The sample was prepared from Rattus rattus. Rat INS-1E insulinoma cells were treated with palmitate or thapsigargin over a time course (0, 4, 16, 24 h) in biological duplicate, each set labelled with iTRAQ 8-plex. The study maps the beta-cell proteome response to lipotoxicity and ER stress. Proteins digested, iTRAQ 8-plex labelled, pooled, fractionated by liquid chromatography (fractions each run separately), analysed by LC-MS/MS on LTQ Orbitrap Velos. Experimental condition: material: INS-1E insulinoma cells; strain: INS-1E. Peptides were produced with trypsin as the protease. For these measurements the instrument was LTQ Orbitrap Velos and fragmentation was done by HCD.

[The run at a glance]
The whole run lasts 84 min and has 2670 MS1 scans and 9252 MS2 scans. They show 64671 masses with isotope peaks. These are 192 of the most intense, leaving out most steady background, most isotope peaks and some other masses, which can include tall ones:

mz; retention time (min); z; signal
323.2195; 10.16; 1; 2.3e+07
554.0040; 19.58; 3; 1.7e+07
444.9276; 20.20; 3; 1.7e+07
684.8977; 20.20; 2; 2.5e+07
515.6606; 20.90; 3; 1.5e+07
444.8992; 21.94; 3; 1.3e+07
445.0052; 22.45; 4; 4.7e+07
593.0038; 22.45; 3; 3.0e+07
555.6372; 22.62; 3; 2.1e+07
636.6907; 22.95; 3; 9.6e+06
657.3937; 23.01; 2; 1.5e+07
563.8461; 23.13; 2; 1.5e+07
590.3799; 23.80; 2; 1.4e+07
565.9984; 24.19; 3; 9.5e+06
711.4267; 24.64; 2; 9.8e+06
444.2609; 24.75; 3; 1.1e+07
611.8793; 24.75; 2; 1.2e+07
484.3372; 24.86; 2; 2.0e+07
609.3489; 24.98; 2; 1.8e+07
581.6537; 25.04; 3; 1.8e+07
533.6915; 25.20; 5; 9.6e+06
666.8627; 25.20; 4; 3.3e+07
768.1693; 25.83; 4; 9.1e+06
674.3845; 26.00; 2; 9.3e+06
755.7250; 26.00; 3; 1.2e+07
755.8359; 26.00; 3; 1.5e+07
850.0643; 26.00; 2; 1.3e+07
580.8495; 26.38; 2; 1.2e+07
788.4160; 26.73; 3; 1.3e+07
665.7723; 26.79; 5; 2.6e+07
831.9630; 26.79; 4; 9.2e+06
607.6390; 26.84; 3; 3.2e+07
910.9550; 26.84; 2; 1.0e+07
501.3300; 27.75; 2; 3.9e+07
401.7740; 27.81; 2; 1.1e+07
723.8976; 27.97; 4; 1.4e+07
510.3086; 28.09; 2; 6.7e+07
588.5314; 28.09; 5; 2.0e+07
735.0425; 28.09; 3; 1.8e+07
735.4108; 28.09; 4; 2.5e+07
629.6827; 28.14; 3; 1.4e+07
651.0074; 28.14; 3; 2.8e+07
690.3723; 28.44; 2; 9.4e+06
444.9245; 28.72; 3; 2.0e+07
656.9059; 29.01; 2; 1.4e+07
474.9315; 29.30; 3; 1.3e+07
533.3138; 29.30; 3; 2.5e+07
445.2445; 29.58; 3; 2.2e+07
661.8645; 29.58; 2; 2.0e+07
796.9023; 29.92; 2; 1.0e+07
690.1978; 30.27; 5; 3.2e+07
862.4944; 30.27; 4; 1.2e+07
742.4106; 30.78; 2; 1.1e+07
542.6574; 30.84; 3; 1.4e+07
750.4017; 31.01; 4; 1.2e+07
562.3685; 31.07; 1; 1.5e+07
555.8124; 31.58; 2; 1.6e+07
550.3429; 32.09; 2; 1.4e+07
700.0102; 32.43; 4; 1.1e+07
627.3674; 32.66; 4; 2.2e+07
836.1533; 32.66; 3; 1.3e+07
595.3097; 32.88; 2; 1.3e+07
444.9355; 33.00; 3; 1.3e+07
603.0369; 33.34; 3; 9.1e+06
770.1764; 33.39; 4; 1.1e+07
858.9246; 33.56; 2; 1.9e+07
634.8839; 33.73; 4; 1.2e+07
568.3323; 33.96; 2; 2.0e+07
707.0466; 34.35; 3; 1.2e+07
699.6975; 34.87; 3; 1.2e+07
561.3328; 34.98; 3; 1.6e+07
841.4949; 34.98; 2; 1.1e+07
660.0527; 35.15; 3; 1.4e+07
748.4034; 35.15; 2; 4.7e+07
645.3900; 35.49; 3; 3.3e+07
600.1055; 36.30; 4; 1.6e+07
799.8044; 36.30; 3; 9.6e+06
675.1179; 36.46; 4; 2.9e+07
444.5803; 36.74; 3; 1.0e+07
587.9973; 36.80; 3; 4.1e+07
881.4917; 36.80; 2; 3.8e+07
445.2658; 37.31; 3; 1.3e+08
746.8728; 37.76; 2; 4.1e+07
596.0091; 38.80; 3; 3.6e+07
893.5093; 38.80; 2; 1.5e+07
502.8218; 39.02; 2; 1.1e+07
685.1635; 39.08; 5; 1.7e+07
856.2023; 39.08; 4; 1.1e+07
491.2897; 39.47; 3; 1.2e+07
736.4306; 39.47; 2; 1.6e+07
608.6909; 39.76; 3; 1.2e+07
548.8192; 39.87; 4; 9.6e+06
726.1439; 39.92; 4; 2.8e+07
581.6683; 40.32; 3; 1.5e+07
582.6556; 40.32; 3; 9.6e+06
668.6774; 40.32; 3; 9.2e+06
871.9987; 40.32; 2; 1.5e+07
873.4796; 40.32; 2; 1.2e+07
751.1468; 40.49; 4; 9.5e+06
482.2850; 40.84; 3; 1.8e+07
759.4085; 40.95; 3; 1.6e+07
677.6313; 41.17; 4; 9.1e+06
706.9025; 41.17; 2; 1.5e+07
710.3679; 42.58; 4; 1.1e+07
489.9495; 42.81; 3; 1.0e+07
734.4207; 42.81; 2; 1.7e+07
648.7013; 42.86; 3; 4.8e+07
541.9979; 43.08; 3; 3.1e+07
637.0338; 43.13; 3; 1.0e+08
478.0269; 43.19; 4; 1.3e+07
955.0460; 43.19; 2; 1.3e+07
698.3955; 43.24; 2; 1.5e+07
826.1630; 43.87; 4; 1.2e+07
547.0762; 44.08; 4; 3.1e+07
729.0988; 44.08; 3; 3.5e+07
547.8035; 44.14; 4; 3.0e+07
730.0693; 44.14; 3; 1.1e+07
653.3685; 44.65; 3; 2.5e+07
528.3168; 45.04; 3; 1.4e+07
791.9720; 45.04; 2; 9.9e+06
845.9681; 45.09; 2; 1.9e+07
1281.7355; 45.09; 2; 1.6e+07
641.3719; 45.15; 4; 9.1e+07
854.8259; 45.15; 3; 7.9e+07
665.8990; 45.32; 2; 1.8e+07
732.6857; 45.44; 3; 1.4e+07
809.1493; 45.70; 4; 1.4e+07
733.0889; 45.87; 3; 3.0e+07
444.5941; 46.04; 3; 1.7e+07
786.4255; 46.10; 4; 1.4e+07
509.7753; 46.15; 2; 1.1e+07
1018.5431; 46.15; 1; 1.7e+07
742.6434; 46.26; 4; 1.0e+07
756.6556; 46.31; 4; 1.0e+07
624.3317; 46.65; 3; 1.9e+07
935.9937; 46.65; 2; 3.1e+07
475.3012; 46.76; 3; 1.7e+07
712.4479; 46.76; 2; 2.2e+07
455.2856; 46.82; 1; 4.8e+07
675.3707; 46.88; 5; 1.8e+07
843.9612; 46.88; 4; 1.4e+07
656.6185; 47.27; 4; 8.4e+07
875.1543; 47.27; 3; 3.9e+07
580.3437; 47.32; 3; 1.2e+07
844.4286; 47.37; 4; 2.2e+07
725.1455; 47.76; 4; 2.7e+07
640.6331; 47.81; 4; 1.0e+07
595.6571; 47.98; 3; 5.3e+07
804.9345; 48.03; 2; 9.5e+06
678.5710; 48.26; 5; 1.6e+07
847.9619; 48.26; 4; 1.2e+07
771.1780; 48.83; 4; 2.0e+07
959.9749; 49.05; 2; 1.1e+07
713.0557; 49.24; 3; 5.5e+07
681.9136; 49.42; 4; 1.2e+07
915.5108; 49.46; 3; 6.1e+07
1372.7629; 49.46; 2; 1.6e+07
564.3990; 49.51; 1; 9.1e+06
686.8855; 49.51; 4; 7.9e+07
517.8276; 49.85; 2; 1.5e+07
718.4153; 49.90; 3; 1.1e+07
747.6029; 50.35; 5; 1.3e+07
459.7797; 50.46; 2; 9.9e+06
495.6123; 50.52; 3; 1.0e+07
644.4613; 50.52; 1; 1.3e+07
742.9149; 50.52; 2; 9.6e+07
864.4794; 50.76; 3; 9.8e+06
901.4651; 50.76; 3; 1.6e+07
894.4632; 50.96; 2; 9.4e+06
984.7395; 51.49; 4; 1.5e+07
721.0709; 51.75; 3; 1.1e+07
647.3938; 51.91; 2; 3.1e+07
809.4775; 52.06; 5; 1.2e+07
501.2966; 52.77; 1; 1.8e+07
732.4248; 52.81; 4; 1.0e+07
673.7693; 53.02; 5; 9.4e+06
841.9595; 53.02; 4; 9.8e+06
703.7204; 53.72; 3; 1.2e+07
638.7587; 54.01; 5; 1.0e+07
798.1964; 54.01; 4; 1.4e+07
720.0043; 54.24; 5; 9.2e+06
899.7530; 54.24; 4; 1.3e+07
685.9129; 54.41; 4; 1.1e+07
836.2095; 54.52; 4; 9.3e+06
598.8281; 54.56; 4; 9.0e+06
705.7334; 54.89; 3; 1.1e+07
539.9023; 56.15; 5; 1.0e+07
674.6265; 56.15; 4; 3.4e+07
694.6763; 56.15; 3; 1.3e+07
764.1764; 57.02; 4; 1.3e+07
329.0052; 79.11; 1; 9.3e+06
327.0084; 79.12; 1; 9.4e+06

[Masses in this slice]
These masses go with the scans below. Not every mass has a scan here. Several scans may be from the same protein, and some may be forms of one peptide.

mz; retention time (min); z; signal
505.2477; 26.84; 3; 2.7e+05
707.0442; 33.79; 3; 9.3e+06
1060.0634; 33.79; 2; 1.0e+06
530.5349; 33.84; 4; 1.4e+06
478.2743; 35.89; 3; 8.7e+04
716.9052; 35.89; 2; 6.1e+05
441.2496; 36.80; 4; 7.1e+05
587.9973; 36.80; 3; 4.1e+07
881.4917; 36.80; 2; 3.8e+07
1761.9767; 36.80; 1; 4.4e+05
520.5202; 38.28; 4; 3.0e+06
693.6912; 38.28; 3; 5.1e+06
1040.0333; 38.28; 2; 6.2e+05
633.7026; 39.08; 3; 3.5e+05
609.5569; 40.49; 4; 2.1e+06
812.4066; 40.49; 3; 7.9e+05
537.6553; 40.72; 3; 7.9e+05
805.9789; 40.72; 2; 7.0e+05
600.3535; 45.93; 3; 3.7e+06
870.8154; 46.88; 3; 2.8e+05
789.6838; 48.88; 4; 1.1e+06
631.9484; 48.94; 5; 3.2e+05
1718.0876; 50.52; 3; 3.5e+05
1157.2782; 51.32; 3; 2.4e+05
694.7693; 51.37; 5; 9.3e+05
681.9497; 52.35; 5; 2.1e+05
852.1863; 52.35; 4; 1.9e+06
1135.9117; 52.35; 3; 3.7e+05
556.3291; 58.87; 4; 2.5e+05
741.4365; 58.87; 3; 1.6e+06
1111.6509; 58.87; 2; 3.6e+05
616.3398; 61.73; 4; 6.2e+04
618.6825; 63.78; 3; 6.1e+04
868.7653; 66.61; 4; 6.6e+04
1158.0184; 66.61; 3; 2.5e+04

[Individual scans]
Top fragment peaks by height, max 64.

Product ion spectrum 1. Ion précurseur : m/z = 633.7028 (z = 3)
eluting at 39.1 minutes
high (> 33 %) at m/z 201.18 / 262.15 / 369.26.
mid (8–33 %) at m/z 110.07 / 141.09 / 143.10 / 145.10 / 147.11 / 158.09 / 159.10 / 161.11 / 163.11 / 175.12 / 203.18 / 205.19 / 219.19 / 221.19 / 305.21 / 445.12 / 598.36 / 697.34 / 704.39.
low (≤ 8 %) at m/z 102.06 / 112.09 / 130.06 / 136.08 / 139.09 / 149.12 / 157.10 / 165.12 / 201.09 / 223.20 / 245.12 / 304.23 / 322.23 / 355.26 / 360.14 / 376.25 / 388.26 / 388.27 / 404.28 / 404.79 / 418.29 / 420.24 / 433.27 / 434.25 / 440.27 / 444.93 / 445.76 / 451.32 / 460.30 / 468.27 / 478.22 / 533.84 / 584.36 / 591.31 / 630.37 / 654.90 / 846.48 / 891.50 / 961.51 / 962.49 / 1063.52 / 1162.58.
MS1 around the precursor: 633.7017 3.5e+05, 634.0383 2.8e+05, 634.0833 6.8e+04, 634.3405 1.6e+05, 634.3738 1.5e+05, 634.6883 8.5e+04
What it could be:
1. [+304.2054]-K[+304.2054]VTEELLTDSR - 99%
From: Signal recognition particle subunit SRP68 (Srp68, A0A8I6G2B2, Rattus norvegicus)
Fragment assignments:
102.06,imm E
112.09,imm R-NH3
158.09,y1-NH3
175.12,y1
245.12,y2-NH3
262.15,y2
305.21,whole tag
360.14,int TEE
369.26,b1++
460.30,b3-H2O++
478.22,y4
533.84,b4++
591.31,y5
598.36,b5++
654.90,b6++
704.39,y6
962.49,y8
1063.52,y9
1162.58,y10

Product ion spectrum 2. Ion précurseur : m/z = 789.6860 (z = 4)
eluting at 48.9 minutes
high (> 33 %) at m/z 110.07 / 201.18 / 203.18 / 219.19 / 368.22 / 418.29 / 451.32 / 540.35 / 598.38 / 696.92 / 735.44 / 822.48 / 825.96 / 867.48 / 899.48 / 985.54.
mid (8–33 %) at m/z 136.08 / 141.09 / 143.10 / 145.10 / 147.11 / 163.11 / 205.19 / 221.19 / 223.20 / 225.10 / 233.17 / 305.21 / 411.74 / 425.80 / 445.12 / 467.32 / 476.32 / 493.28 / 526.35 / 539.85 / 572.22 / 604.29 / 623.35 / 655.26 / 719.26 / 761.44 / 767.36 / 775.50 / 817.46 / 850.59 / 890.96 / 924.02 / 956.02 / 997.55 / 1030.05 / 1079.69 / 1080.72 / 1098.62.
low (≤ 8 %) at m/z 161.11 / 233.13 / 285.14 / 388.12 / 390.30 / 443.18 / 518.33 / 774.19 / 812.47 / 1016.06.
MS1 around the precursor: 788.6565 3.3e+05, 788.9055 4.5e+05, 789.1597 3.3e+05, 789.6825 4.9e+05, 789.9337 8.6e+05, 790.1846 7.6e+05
What it could be:
1. [+304.2054]-LK[+304.2054]TQPTDEEM[+15.9949]LFIYSHFK[+304.2054] - 99%
From: Acyl-CoA-binding protein (Dbi, P11030, Rattus norvegicus)
Fragment assignments:
110.07,imm H
136.08,imm Y
225.10,int SH
285.14,int HF
305.21,whole tag
368.22,y3++
390.30,a1
411.74,y4++
418.29,b1
425.80,b2++
443.18,int PTDE
451.32,y1
467.32,b3-H2O++
476.32,b3++
493.28,y5++
540.35,b4++
572.22,int PTDEE
598.38,y2
623.35,y7++
696.92,b7++
719.26,int PTDEEM[+15.9949]
735.44,y3
761.44,b8++
822.48,y4
825.96,b9++
850.59,b2
890.96,b10-NH3++
899.48,b10++
956.02,b11++
985.54,y5
1079.69,b4
1098.62,y6

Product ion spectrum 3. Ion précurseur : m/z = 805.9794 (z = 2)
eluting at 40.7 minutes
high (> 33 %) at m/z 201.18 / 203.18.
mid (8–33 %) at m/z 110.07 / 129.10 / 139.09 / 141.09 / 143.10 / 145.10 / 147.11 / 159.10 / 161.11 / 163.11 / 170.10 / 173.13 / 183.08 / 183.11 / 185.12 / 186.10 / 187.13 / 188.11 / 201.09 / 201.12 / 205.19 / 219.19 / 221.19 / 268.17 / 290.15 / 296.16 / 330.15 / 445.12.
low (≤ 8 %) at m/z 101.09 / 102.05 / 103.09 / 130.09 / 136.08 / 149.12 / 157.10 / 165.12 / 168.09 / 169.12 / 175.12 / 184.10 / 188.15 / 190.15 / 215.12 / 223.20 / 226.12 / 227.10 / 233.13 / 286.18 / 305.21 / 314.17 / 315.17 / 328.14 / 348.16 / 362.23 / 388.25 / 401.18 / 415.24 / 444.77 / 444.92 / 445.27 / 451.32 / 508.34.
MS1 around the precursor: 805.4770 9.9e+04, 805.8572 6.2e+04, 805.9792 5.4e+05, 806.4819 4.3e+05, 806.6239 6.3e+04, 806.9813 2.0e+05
What it could be:
1. [+42.0106]-ASLK[+304.2054]DLEGK[+304.2054] - 90%
From: Fatty acid-binding protein 5 (Fabp5, P55053, Rattus norvegicus)
Fragment assignments:
102.05,imm E
183.08,b2-H2O
201.09,b2
286.18,a3
296.16,b3-H2O
305.21,whole tag
314.17,b3
451.32,y1
508.34,y2

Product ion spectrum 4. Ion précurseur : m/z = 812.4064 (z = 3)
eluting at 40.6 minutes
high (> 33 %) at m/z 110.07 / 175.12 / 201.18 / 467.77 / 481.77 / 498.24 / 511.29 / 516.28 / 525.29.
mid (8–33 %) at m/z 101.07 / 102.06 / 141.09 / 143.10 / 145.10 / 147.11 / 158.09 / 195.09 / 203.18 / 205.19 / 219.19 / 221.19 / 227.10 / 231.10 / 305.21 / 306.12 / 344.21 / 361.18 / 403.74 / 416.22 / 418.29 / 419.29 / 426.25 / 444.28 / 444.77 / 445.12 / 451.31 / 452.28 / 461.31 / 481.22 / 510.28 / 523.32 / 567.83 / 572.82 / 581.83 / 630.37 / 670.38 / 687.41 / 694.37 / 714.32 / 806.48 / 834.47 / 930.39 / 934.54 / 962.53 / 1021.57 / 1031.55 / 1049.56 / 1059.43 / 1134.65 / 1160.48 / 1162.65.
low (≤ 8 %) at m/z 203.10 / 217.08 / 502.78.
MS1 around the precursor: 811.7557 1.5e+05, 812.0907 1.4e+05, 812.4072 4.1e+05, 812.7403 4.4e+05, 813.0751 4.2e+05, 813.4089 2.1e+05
What it could be:
1. [+304.2054]-RPEFQSLLTESESEHGER - 99%
From: RCG25289 (Epm2aip1, A6I3J2, Rattus norvegicus)
Fragment assignments:
101.07,imm Q
102.06,imm E
110.07,imm H
158.09,y1-NH3
175.12,y1
195.09,int HG
203.10,int TE-CO
217.08,int ES
227.10,int PE
231.10,int TE
305.21,whole tag
344.21,b3++
361.18,y3
461.31,b1
481.22,y4-NH3
481.77,b5++
498.24,y4
516.28,b6-H2O++
525.29,b6++
572.82,b7-H2O++
581.83,b7++
670.38,b3-NH3
687.41,b3
714.32,y6
806.48,a4
834.47,b4
930.39,y8
934.54,a5
962.53,b5
1021.57,a6
1031.55,b6-H2O
1049.56,b6
1059.43,y9
1134.65,a7
1160.48,y10
1162.65,b7

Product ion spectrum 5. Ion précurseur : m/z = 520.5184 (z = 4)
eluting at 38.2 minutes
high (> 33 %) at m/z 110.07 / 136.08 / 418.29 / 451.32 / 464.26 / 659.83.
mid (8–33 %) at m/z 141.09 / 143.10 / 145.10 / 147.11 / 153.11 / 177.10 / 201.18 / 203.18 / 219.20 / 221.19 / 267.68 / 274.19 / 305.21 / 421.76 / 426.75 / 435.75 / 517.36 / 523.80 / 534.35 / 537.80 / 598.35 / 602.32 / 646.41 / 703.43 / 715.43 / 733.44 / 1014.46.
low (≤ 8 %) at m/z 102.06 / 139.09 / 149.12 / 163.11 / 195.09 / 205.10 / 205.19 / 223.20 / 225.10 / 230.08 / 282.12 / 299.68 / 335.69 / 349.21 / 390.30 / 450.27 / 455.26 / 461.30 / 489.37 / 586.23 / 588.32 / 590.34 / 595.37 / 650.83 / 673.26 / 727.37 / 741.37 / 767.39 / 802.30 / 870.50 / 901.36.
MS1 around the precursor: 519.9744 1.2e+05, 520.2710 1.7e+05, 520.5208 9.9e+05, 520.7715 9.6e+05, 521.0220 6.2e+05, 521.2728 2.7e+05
What it could be:
1. [+304.2054]-LVESHGFEDYM[+15.9949]K[+304.2054] - 99%
From: Fatty acid-binding protein 5 (Fabp5, P55053, Rattus norvegicus)
Fragment assignments:
102.06,imm E
110.07,imm H
136.08,imm Y
177.10,int GF-CO
195.09,int HG
205.10,int GF
225.10,int SH
267.68,y2-CH4SO++
282.12,int SHG
299.68,y2++
305.21,whole tag
390.30,a1
418.29,b1
426.75,b5-H2O++
435.75,b5++
451.32,y1
455.26,b6-H2O++
464.26,b6++
489.37,a2
517.36,b2
534.35,y2-CH4SO
537.80,b7++
598.35,y2
602.32,b8++
646.41,b3
650.83,b9-H2O++
659.83,b9++
715.43,b4-H2O
733.44,b4
741.37,b10++
870.50,b5

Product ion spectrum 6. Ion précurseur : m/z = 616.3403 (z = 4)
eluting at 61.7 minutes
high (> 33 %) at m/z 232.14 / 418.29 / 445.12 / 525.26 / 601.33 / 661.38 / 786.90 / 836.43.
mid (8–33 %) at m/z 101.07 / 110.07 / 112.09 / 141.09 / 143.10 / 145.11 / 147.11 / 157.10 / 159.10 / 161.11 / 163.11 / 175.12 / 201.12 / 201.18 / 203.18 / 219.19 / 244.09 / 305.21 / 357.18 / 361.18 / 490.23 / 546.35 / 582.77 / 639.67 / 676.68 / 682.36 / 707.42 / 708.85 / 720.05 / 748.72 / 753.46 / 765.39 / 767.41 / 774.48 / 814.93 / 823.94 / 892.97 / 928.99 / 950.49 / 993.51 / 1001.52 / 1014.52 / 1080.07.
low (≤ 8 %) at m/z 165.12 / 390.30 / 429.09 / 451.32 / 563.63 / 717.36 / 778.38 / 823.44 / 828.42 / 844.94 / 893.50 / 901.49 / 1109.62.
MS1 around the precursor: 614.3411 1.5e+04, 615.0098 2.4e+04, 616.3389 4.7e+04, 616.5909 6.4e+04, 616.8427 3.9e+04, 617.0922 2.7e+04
What it could be:
1. [+304.2054]-IQDIVGVLRDFGAQREEGR - 99%
From: Nucleolar protein 1 (Nop2, D4ACW1, Rattus norvegicus)
Fragment assignments:
101.07,imm Q
112.09,imm R-NH3
157.10,int VG
175.12,y1
232.14,y2
244.09,int QD
305.21,whole tag
357.18,int QDI
361.18,y3
390.30,a1
418.29,b1
490.23,y4
525.26,y9++
546.35,b2
563.63,y15+++
582.77,y10++
601.33,y16+++
639.67,y17+++
661.38,b3
682.36,y18+++
707.42,b10++
708.85,y12-NH3++
717.36,y12++
786.90,y14-NH3++
836.43,y15-NH3++
844.94,y15++
892.97,y16-NH3++
901.49,y16++
950.49,y17-NH3++
1014.52,y18-NH3++

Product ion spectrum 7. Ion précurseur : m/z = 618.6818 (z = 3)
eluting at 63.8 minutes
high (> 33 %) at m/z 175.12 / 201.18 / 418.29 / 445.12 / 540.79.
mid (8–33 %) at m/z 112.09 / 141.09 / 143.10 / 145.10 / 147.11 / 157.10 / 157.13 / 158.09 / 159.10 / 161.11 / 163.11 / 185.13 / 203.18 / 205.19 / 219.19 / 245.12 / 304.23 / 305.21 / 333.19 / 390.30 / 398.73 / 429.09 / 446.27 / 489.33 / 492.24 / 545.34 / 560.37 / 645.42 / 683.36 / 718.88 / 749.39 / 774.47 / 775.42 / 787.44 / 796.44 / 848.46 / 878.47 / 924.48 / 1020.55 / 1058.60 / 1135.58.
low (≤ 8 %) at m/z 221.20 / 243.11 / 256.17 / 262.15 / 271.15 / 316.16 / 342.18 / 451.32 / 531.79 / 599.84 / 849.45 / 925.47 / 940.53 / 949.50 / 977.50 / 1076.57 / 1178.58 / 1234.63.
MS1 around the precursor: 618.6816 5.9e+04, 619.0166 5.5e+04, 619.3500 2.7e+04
What it could be:
1. [+304.2054]-LAAVDATVNQVLASR with a sodium ion in place of a proton (+21.982 Da); the site is not settled - 90%
From: Protein disulfide-isomerase A6 (Pdia6, Q63081, Rattus norvegicus)
Fragment assignments:
112.09,imm R-NH3
158.09,y1-NH3
175.12,y1
245.12,y2-NH3
262.15,y2
305.21,whole tag
316.16,y3-NH3
333.19,y3
342.18,int VNQ
390.30,a1
418.29,b1
446.27,y4
489.33,b2
545.34,y5
560.37,b3
683.36,y13++
718.88,y14++
787.44,y7
796.44,b5
1058.60,y10
1178.58,y11-NH3

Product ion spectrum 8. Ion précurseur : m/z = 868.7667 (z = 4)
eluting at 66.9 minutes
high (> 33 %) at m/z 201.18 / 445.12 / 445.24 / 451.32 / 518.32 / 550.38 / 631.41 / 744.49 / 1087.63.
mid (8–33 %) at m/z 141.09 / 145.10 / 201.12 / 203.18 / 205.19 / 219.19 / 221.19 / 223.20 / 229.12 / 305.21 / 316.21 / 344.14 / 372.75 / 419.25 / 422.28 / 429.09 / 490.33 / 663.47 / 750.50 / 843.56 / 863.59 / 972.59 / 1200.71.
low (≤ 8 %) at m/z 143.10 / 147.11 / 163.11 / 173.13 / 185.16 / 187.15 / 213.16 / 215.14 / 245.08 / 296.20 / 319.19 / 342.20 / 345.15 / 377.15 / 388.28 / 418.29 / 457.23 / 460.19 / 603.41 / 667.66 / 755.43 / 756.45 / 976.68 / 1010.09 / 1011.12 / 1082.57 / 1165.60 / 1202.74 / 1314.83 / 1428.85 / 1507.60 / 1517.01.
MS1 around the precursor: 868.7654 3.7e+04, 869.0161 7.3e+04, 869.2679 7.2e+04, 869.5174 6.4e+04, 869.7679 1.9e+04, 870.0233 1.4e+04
What it could be:
1. [+304.2054]-NVLIVEDIIDTGK[+304.2054]TM[+15.9949]QTLLSLVK[+304.2054] - 99%
From: Hypoxanthine-guanine phosphoribosyltransferase (Hprt1, P27605, Rattus norvegicus)
Fragment assignments:
173.13,int LS-CO
185.16,int VL-CO
187.15,int TL-CO
201.12,int LS
213.16,int VL
215.14,int TL
229.12,int VE
245.08,int ED
305.21,whole tag
342.20,int IVE
344.14,int VED
345.15,int VED isotope
377.15,int TM[+15.9949]Q
419.25,b1
451.32,y1
457.23,int IVED
490.33,a2
518.32,b2
550.38,y2
631.41,b3
663.47,y3
744.49,b4
750.50,y4
843.56,b5
863.59,y5
972.59,b6
976.68,y6
1010.09,b13++
1087.63,b7
1200.71,b8

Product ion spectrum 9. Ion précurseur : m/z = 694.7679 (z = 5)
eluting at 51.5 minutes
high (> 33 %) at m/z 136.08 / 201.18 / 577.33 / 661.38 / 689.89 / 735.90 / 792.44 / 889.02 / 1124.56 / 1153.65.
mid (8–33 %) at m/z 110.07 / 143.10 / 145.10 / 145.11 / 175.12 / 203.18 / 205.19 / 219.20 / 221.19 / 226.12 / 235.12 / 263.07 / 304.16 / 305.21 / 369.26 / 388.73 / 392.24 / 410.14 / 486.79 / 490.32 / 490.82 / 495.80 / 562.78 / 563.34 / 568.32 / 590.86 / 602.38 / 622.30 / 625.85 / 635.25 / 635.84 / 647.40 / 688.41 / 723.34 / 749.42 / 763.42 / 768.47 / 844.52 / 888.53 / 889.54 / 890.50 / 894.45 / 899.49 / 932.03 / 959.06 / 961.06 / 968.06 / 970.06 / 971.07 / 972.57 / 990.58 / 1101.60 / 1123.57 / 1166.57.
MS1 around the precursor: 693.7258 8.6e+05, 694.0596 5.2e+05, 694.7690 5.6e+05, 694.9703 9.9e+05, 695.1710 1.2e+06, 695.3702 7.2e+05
What it could be:
1. [+304.2054]-VRTDITYPAGFM[+15.9949]DVISIDK[+304.2054]TGENFR - 99%
From: Small ribosomal subunit protein eS4 (Rps4x, P62703, Rattus norvegicus)
Fragment assignments:
136.08,imm Y
175.12,y1
226.12,int PAG
263.07,int M[+15.9949]D
305.21,whole tag
388.73,b4++
410.14,int FM[+15.9949]D
486.79,b6-H2O++
495.80,b6++
568.32,b7-H2O++
577.33,b7++
622.30,y5
625.85,b8++
635.25,int PAGFM[+15.9949]D
635.84,y8++
661.38,b9++
689.89,b10++
723.34,y6
735.90,y10++
763.42,b11++
792.44,y11++
889.54,b5
894.45,b13++
899.49,y13++
972.57,b6-H2O
990.58,b6
1153.65,b7

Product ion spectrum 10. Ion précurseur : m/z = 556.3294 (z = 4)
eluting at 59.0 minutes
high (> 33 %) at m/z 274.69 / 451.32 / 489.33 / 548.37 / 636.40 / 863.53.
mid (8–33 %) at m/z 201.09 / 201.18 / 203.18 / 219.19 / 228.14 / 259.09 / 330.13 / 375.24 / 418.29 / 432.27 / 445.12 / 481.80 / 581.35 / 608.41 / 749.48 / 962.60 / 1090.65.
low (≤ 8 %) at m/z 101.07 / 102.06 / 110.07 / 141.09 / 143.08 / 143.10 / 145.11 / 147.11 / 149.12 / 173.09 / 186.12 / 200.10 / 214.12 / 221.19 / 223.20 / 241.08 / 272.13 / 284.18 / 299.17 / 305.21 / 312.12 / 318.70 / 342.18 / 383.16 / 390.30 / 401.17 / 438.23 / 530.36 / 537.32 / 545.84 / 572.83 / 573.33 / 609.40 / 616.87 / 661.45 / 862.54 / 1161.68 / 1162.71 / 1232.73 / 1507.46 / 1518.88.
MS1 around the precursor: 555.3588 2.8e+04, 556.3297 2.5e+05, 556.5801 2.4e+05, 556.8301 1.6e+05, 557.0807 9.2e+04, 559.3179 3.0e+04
What it could be:
1. [+304.2054]-LAFLNVQAAEEALPK[+304.2054] - 99%
From: Glycerol-3-phosphate dehydrogenase, mitochondrial (Gpd2, P35571, Rattus norvegicus)
Fragment assignments:
101.07,imm Q
102.06,imm E
143.08,int AA
173.09,int AE-CO
186.12,int NV-CO
200.10,int QA
201.09,int AE
214.12,int NV
228.14,int LN
241.08,int EE-H2O
259.09,int EE
272.13,int AAE
274.69,y2++
299.17,int VQA
305.21,whole tag
312.12,int AEE-H2O
330.13,int AEE
342.18,int NVQ
390.30,a1
401.17,int AAEE
418.29,b1
451.32,y1
489.33,b2
530.36,y2-H2O
548.37,y2
608.41,a3
609.40,a3 isotope
636.40,b3
661.45,y3
749.48,b4
863.53,b5
962.60,b6
1090.65,b7
1161.68,b8
1232.73,b9

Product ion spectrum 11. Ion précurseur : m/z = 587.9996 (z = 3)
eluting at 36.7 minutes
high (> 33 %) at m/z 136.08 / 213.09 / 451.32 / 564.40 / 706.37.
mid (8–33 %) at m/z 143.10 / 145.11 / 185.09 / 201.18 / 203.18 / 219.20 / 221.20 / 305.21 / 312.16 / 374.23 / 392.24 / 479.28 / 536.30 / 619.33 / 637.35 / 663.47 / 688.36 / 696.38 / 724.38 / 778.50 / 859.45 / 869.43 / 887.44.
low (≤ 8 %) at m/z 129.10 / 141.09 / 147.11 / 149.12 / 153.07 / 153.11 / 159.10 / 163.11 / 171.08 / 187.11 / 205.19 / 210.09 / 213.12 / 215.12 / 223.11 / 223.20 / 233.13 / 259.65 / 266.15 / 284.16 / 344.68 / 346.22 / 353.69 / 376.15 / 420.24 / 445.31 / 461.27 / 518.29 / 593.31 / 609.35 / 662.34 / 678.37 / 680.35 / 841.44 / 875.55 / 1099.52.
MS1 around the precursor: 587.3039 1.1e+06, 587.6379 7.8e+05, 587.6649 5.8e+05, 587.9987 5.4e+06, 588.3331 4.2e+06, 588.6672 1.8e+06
What it could be:
1. [+304.2054]-SSGTSYPDVLK[+304.2054] - 99%
From: Serine protease 1 (PRSS1, P00760, Bos taurus), a common contaminant
Fragment assignments:
136.08,imm Y
185.09,int PD-CO
213.09,int PD
305.21,whole tag
312.16,int PDV
376.15,int YPD
392.24,b1
451.32,y1
461.27,b2-H2O
479.28,b2
518.29,b3-H2O
536.30,b3
564.40,y2
609.35,a4
619.33,b4-H2O
637.35,b4
663.47,y3
696.38,a5
706.37,b5-H2O
724.38,b5
778.50,y4
859.45,a6
869.43,b6-H2O
875.55,y5
887.44,b6
1099.52,b8

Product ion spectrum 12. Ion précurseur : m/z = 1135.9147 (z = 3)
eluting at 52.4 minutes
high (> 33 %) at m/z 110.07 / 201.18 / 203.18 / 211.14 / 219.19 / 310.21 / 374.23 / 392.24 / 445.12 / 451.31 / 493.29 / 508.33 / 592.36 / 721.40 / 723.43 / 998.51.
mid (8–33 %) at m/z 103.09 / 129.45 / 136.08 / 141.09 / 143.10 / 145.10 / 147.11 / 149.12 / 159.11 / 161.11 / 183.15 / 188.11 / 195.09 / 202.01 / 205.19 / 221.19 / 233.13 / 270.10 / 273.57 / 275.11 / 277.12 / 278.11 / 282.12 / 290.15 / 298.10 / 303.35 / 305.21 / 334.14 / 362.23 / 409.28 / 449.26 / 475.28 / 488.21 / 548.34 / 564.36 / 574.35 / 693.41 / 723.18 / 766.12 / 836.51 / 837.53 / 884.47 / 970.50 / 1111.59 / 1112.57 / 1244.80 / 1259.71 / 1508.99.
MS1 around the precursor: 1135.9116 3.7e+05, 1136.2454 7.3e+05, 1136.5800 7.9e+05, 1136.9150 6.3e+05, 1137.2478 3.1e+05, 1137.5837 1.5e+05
What it could be:
1. [+304.2054]-STVEYNIFEGM[+15.9949]EC[+57.0215]HGSPLVVISQGK[+304.2054] - 99%
From: Dihydropyrimidinase-related protein 1 (Crmp1, Q62950, Rattus norvegicus)
Fragment assignments:
110.07,imm H
136.08,imm Y
183.15,int PL-CO
195.09,int HG
211.14,int PL
270.10,int C[+57.0215]H-CO
277.12,int FE
278.11,int YN
282.12,int HGS
298.10,int C[+57.0215]H
305.21,whole tag
310.21,int PLV
334.14,int FEG
392.24,b1
409.28,int PLVV
451.31,y1
475.28,b2-H2O
493.29,b2
508.33,y2
564.36,a3
574.35,b3-H2O
592.36,b3
693.41,a4
721.40,b4
723.43,y4
836.51,y5
884.47,b5
998.51,b6
1111.59,b7
1244.80,y9

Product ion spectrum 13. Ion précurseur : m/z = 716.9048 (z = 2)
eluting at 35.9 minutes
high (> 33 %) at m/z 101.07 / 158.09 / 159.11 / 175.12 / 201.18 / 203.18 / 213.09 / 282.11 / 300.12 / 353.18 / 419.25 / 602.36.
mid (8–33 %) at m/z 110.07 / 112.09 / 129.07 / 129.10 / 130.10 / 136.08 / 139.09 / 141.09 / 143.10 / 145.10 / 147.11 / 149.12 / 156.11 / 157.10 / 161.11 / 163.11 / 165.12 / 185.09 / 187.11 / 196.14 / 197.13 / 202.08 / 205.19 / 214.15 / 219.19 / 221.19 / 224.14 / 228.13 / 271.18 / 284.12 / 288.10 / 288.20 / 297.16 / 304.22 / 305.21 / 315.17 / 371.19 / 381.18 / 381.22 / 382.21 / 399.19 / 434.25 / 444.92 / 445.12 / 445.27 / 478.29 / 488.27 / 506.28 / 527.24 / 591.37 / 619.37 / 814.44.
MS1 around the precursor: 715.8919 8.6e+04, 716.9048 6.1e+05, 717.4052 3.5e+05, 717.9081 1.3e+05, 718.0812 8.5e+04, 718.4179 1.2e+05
What it could be:
1. [+304.2054]-NSLPDSVQIR - 99%
From: Eukaryotic translation initiation factor 6 (Eif6, Q3KRD8, Rattus norvegicus)
Fragment assignments:
101.07,imm Q
112.09,imm R-NH3
158.09,y1-NH3
175.12,y1
271.18,y2-NH3
282.11,int PDS-H2O
288.20,y2
297.16,int SVQ-H2O
300.12,int PDS
305.21,whole tag
315.17,int SVQ
399.19,int PDSV
419.25,b1
478.29,a2
488.27,b2-H2O
506.28,b2
527.24,int PDSVQ
591.37,a3
602.36,y5
619.37,b3
814.44,y7

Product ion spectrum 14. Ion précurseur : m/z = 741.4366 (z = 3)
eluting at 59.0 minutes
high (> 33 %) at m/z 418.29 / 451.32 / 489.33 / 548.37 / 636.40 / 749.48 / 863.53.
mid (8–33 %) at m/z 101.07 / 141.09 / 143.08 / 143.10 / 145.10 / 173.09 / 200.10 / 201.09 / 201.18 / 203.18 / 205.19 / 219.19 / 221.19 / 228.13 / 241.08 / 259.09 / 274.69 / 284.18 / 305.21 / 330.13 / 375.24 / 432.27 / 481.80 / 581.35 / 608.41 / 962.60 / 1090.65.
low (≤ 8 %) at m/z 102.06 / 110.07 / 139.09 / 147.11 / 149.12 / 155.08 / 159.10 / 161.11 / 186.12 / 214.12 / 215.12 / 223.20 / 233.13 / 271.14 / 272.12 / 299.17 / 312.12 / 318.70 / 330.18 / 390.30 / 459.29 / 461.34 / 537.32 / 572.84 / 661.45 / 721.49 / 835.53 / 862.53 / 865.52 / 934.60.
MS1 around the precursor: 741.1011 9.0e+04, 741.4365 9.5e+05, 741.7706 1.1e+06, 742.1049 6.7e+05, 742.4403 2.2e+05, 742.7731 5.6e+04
The same neutral mass as scan 10, in a different charge state and at about the same time. Recurring here: scan 10's b4, b5, b6, b7, y1, y2, y2++ and y3.
What it could be:
1. [+304.2054]-LAFLNVQAAEEALPK[+304.2054] - 99%
From: Glycerol-3-phosphate dehydrogenase, mitochondrial (Gpd2, P35571, Rattus norvegicus)
Fragment assignments:
101.07,imm Q
102.06,imm E
143.08,int AA
173.09,int AE-CO
186.12,int NV-CO
200.10,int QA
201.09,int AE
214.12,int NV
228.13,int LN
241.08,int EE-H2O
259.09,int EE
271.14,int QAA
272.12,int AAE
274.69,y2++
299.17,int VQA
305.21,whole tag
312.12,int AEE-H2O
330.13,int AEE
390.30,a1
418.29,b1
451.32,y1
461.34,a2
489.33,b2
548.37,y2
608.41,a3
636.40,b3
661.45,y3
721.49,a4
749.48,b4
835.53,a5
863.53,b5
934.60,a6
962.60,b6
1090.65,b7

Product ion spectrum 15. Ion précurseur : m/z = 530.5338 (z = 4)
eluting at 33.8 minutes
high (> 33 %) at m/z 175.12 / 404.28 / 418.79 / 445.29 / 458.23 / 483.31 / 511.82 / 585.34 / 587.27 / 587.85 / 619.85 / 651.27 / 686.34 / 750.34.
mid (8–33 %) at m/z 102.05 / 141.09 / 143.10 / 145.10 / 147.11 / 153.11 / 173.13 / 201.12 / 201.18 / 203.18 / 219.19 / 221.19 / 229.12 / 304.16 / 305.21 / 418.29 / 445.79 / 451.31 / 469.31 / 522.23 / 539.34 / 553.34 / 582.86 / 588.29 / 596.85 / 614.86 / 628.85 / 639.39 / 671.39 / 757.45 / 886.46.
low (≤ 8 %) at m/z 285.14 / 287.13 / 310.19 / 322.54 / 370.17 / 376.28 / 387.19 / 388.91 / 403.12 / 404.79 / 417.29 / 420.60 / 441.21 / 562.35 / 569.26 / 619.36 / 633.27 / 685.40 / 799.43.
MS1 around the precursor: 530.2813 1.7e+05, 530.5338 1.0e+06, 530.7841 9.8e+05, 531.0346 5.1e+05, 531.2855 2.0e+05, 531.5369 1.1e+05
What it could be:
1. [+304.2054]-VK[+304.2054]EGM[+15.9949]SIVEAM[+15.9949]ER - 99%
From: Peptidyl-prolyl cis-trans isomerase A (Ppia, P10111, Rattus norvegicus)
Fragment assignments:
102.05,imm E
173.13,int SI-CO
175.12,y1
201.12,int SI
229.12,int VE
287.13,y2-NH3
304.16,y2
305.21,whole tag
376.28,a1
387.19,y3-CH4SO
404.28,b1
418.79,b2++
458.23,y4-CH4SO
483.31,b3++
511.82,b4++
522.23,y4
562.35,int K[+304.2054]E
585.34,b5++
587.27,y5-CH4SO
588.29,y5-CH4SO isotope
619.85,b6-H2O++
628.85,b6++
633.27,y5-H2O
651.27,y5
685.40,b7++
686.34,y6-CH4SO
750.34,y6
799.43,y7-CH4SO
886.46,y8-CH4SO

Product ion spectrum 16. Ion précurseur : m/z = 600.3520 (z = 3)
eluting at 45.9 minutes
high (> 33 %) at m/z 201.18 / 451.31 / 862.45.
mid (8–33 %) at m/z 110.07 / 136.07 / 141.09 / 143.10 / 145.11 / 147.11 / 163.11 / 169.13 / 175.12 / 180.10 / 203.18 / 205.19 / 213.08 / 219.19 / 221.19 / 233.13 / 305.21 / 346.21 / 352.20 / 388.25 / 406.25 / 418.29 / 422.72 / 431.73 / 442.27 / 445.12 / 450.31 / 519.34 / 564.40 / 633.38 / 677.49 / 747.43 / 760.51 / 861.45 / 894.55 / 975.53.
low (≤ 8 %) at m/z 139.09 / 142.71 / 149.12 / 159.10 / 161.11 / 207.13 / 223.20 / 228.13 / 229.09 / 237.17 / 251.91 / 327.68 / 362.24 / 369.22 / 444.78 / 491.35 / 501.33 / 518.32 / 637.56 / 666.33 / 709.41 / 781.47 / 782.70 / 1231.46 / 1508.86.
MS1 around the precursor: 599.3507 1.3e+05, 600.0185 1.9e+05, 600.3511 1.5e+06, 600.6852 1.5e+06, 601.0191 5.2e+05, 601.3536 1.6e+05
What it could be:
1. [+304.2054]-TLNNDIM[+15.9949]LIK[+304.2054] - 99%
From: Serine protease 1 (PRSS1, P00760, Bos taurus) (or a close relative), a common contaminant
Fragment assignments:
305.21,whole tag
406.25,b1
451.31,y1
491.35,a2
501.33,b2-H2O
519.34,b2
564.40,y2
633.38,b3
677.49,y3
747.43,b4
760.51,y4-CH4SO
862.45,b5
975.53,b6

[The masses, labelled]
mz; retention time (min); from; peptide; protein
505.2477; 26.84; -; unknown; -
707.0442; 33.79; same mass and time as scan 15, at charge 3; [+304.2054]-VK[+304.2054]EGM[+15.9949]SIVEAM[+15.9949]ER; Ppia
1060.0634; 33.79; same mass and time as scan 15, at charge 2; [+304.2054]-VK[+304.2054]EGM[+15.9949]SIVEAM[+15.9949]ER; Ppia
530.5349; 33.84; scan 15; [+304.2054]-VK[+304.2054]EGM[+15.9949]SIVEAM[+15.9949]ER; Ppia
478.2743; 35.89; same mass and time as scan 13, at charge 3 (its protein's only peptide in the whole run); [+304.2054]-NSLPDSVQIR; Eif6 (rests on one peptide)
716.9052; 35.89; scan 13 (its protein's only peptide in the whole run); [+304.2054]-NSLPDSVQIR; Eif6 (rests on one peptide)
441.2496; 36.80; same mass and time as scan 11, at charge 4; [+304.2054]-SSGTSYPDVLK[+304.2054]; PRSS1 of Bos taurus, a contaminant
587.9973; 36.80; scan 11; [+304.2054]-SSGTSYPDVLK[+304.2054]; PRSS1 of Bos taurus, a contaminant
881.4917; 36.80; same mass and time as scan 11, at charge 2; [+304.2054]-SSGTSYPDVLK[+304.2054]; PRSS1 of Bos taurus, a contaminant
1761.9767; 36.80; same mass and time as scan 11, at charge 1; [+304.2054]-SSGTSYPDVLK[+304.2054]; PRSS1 of Bos taurus, a contaminant
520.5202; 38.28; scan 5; [+304.2054]-LVESHGFEDYM[+15.9949]K[+304.2054]; Fabp5
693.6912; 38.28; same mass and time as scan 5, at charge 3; [+304.2054]-LVESHGFEDYM[+15.9949]K[+304.2054]; Fabp5
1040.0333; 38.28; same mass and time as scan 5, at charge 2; [+304.2054]-LVESHGFEDYM[+15.9949]K[+304.2054]; Fabp5
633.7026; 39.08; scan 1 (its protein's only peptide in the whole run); [+304.2054]-K[+304.2054]VTEELLTDSR; Srp68 (rests on one peptide)
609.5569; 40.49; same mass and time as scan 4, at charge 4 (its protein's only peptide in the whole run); [+304.2054]-RPEFQSLLTESESEHGER; Epm2aip1 (rests on one peptide)
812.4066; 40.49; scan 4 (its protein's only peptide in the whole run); [+304.2054]-RPEFQSLLTESESEHGER; Epm2aip1 (rests on one peptide)
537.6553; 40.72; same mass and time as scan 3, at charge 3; [+42.0106]-ASLK[+304.2054]DLEGK[+304.2054]; Fabp5
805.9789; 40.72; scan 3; [+42.0106]-ASLK[+304.2054]DLEGK[+304.2054]; Fabp5
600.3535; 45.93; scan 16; [+304.2054]-TLNNDIM[+15.9949]LIK[+304.2054]; PRSS1 of Bos taurus (or a close relative), a contaminant
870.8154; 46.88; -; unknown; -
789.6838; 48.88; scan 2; [+304.2054]-LK[+304.2054]TQPTDEEM[+15.9949]LFIYSHFK[+304.2054]; Dbi
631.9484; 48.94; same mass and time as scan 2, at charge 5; [+304.2054]-LK[+304.2054]TQPTDEEM[+15.9949]LFIYSHFK[+304.2054]; Dbi
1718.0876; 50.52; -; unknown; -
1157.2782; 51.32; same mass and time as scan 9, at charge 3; [+304.2054]-VRTDITYPAGFM[+15.9949]DVISIDK[+304.2054]TGENFR; Rps4x
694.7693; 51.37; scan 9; [+304.2054]-VRTDITYPAGFM[+15.9949]DVISIDK[+304.2054]TGENFR; Rps4x
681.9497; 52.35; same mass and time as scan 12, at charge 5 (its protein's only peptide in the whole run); [+304.2054]-STVEYNIFEGM[+15.9949]EC[+57.0215]HGSPLVVISQGK[+304.2054]; Crmp1 (rests on one peptide)
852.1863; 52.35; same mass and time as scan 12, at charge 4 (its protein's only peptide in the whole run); [+304.2054]-STVEYNIFEGM[+15.9949]EC[+57.0215]HGSPLVVISQGK[+304.2054]; Crmp1 (rests on one peptide)
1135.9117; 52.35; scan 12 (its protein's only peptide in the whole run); [+304.2054]-STVEYNIFEGM[+15.9949]EC[+57.0215]HGSPLVVISQGK[+304.2054]; Crmp1 (rests on one peptide)
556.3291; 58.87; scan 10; [+304.2054]-LAFLNVQAAEEALPK[+304.2054]; Gpd2
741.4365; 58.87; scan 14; [+304.2054]-LAFLNVQAAEEALPK[+304.2054]; Gpd2
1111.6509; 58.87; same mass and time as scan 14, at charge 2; [+304.2054]-LAFLNVQAAEEALPK[+304.2054]; Gpd2
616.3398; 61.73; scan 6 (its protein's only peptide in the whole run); [+304.2054]-IQDIVGVLRDFGAQREEGR; Nop2 (rests on one peptide)
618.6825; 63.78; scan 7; [+304.2054]-LAAVDATVNQVLASR with a sodium ion in place of a proton (+21.982 Da); the site is not settled; Pdia6
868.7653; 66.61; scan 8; [+304.2054]-NVLIVEDIIDTGK[+304.2054]TM[+15.9949]QTLLSLVK[+304.2054]; Hprt1
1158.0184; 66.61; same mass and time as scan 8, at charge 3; [+304.2054]-NVLIVEDIIDTGK[+304.2054]TM[+15.9949]QTLLSLVK[+304.2054]; Hprt1

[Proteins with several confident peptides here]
- Scans 3 and 5: 2 peptides of Fatty acid-binding protein 5 (Fabp5, P55053, Rattus norvegicus). These scans cover residues 2-10 and 13-24 of its 135 residues.
- Scans 11 and 16: 2 peptides of Serine protease 1 (PRSS1, P00760, Bos taurus), a common contaminant. These scans cover residues 103-112 and 149-159 of its 246 residues. 1 of the peptides could also come from a close relative.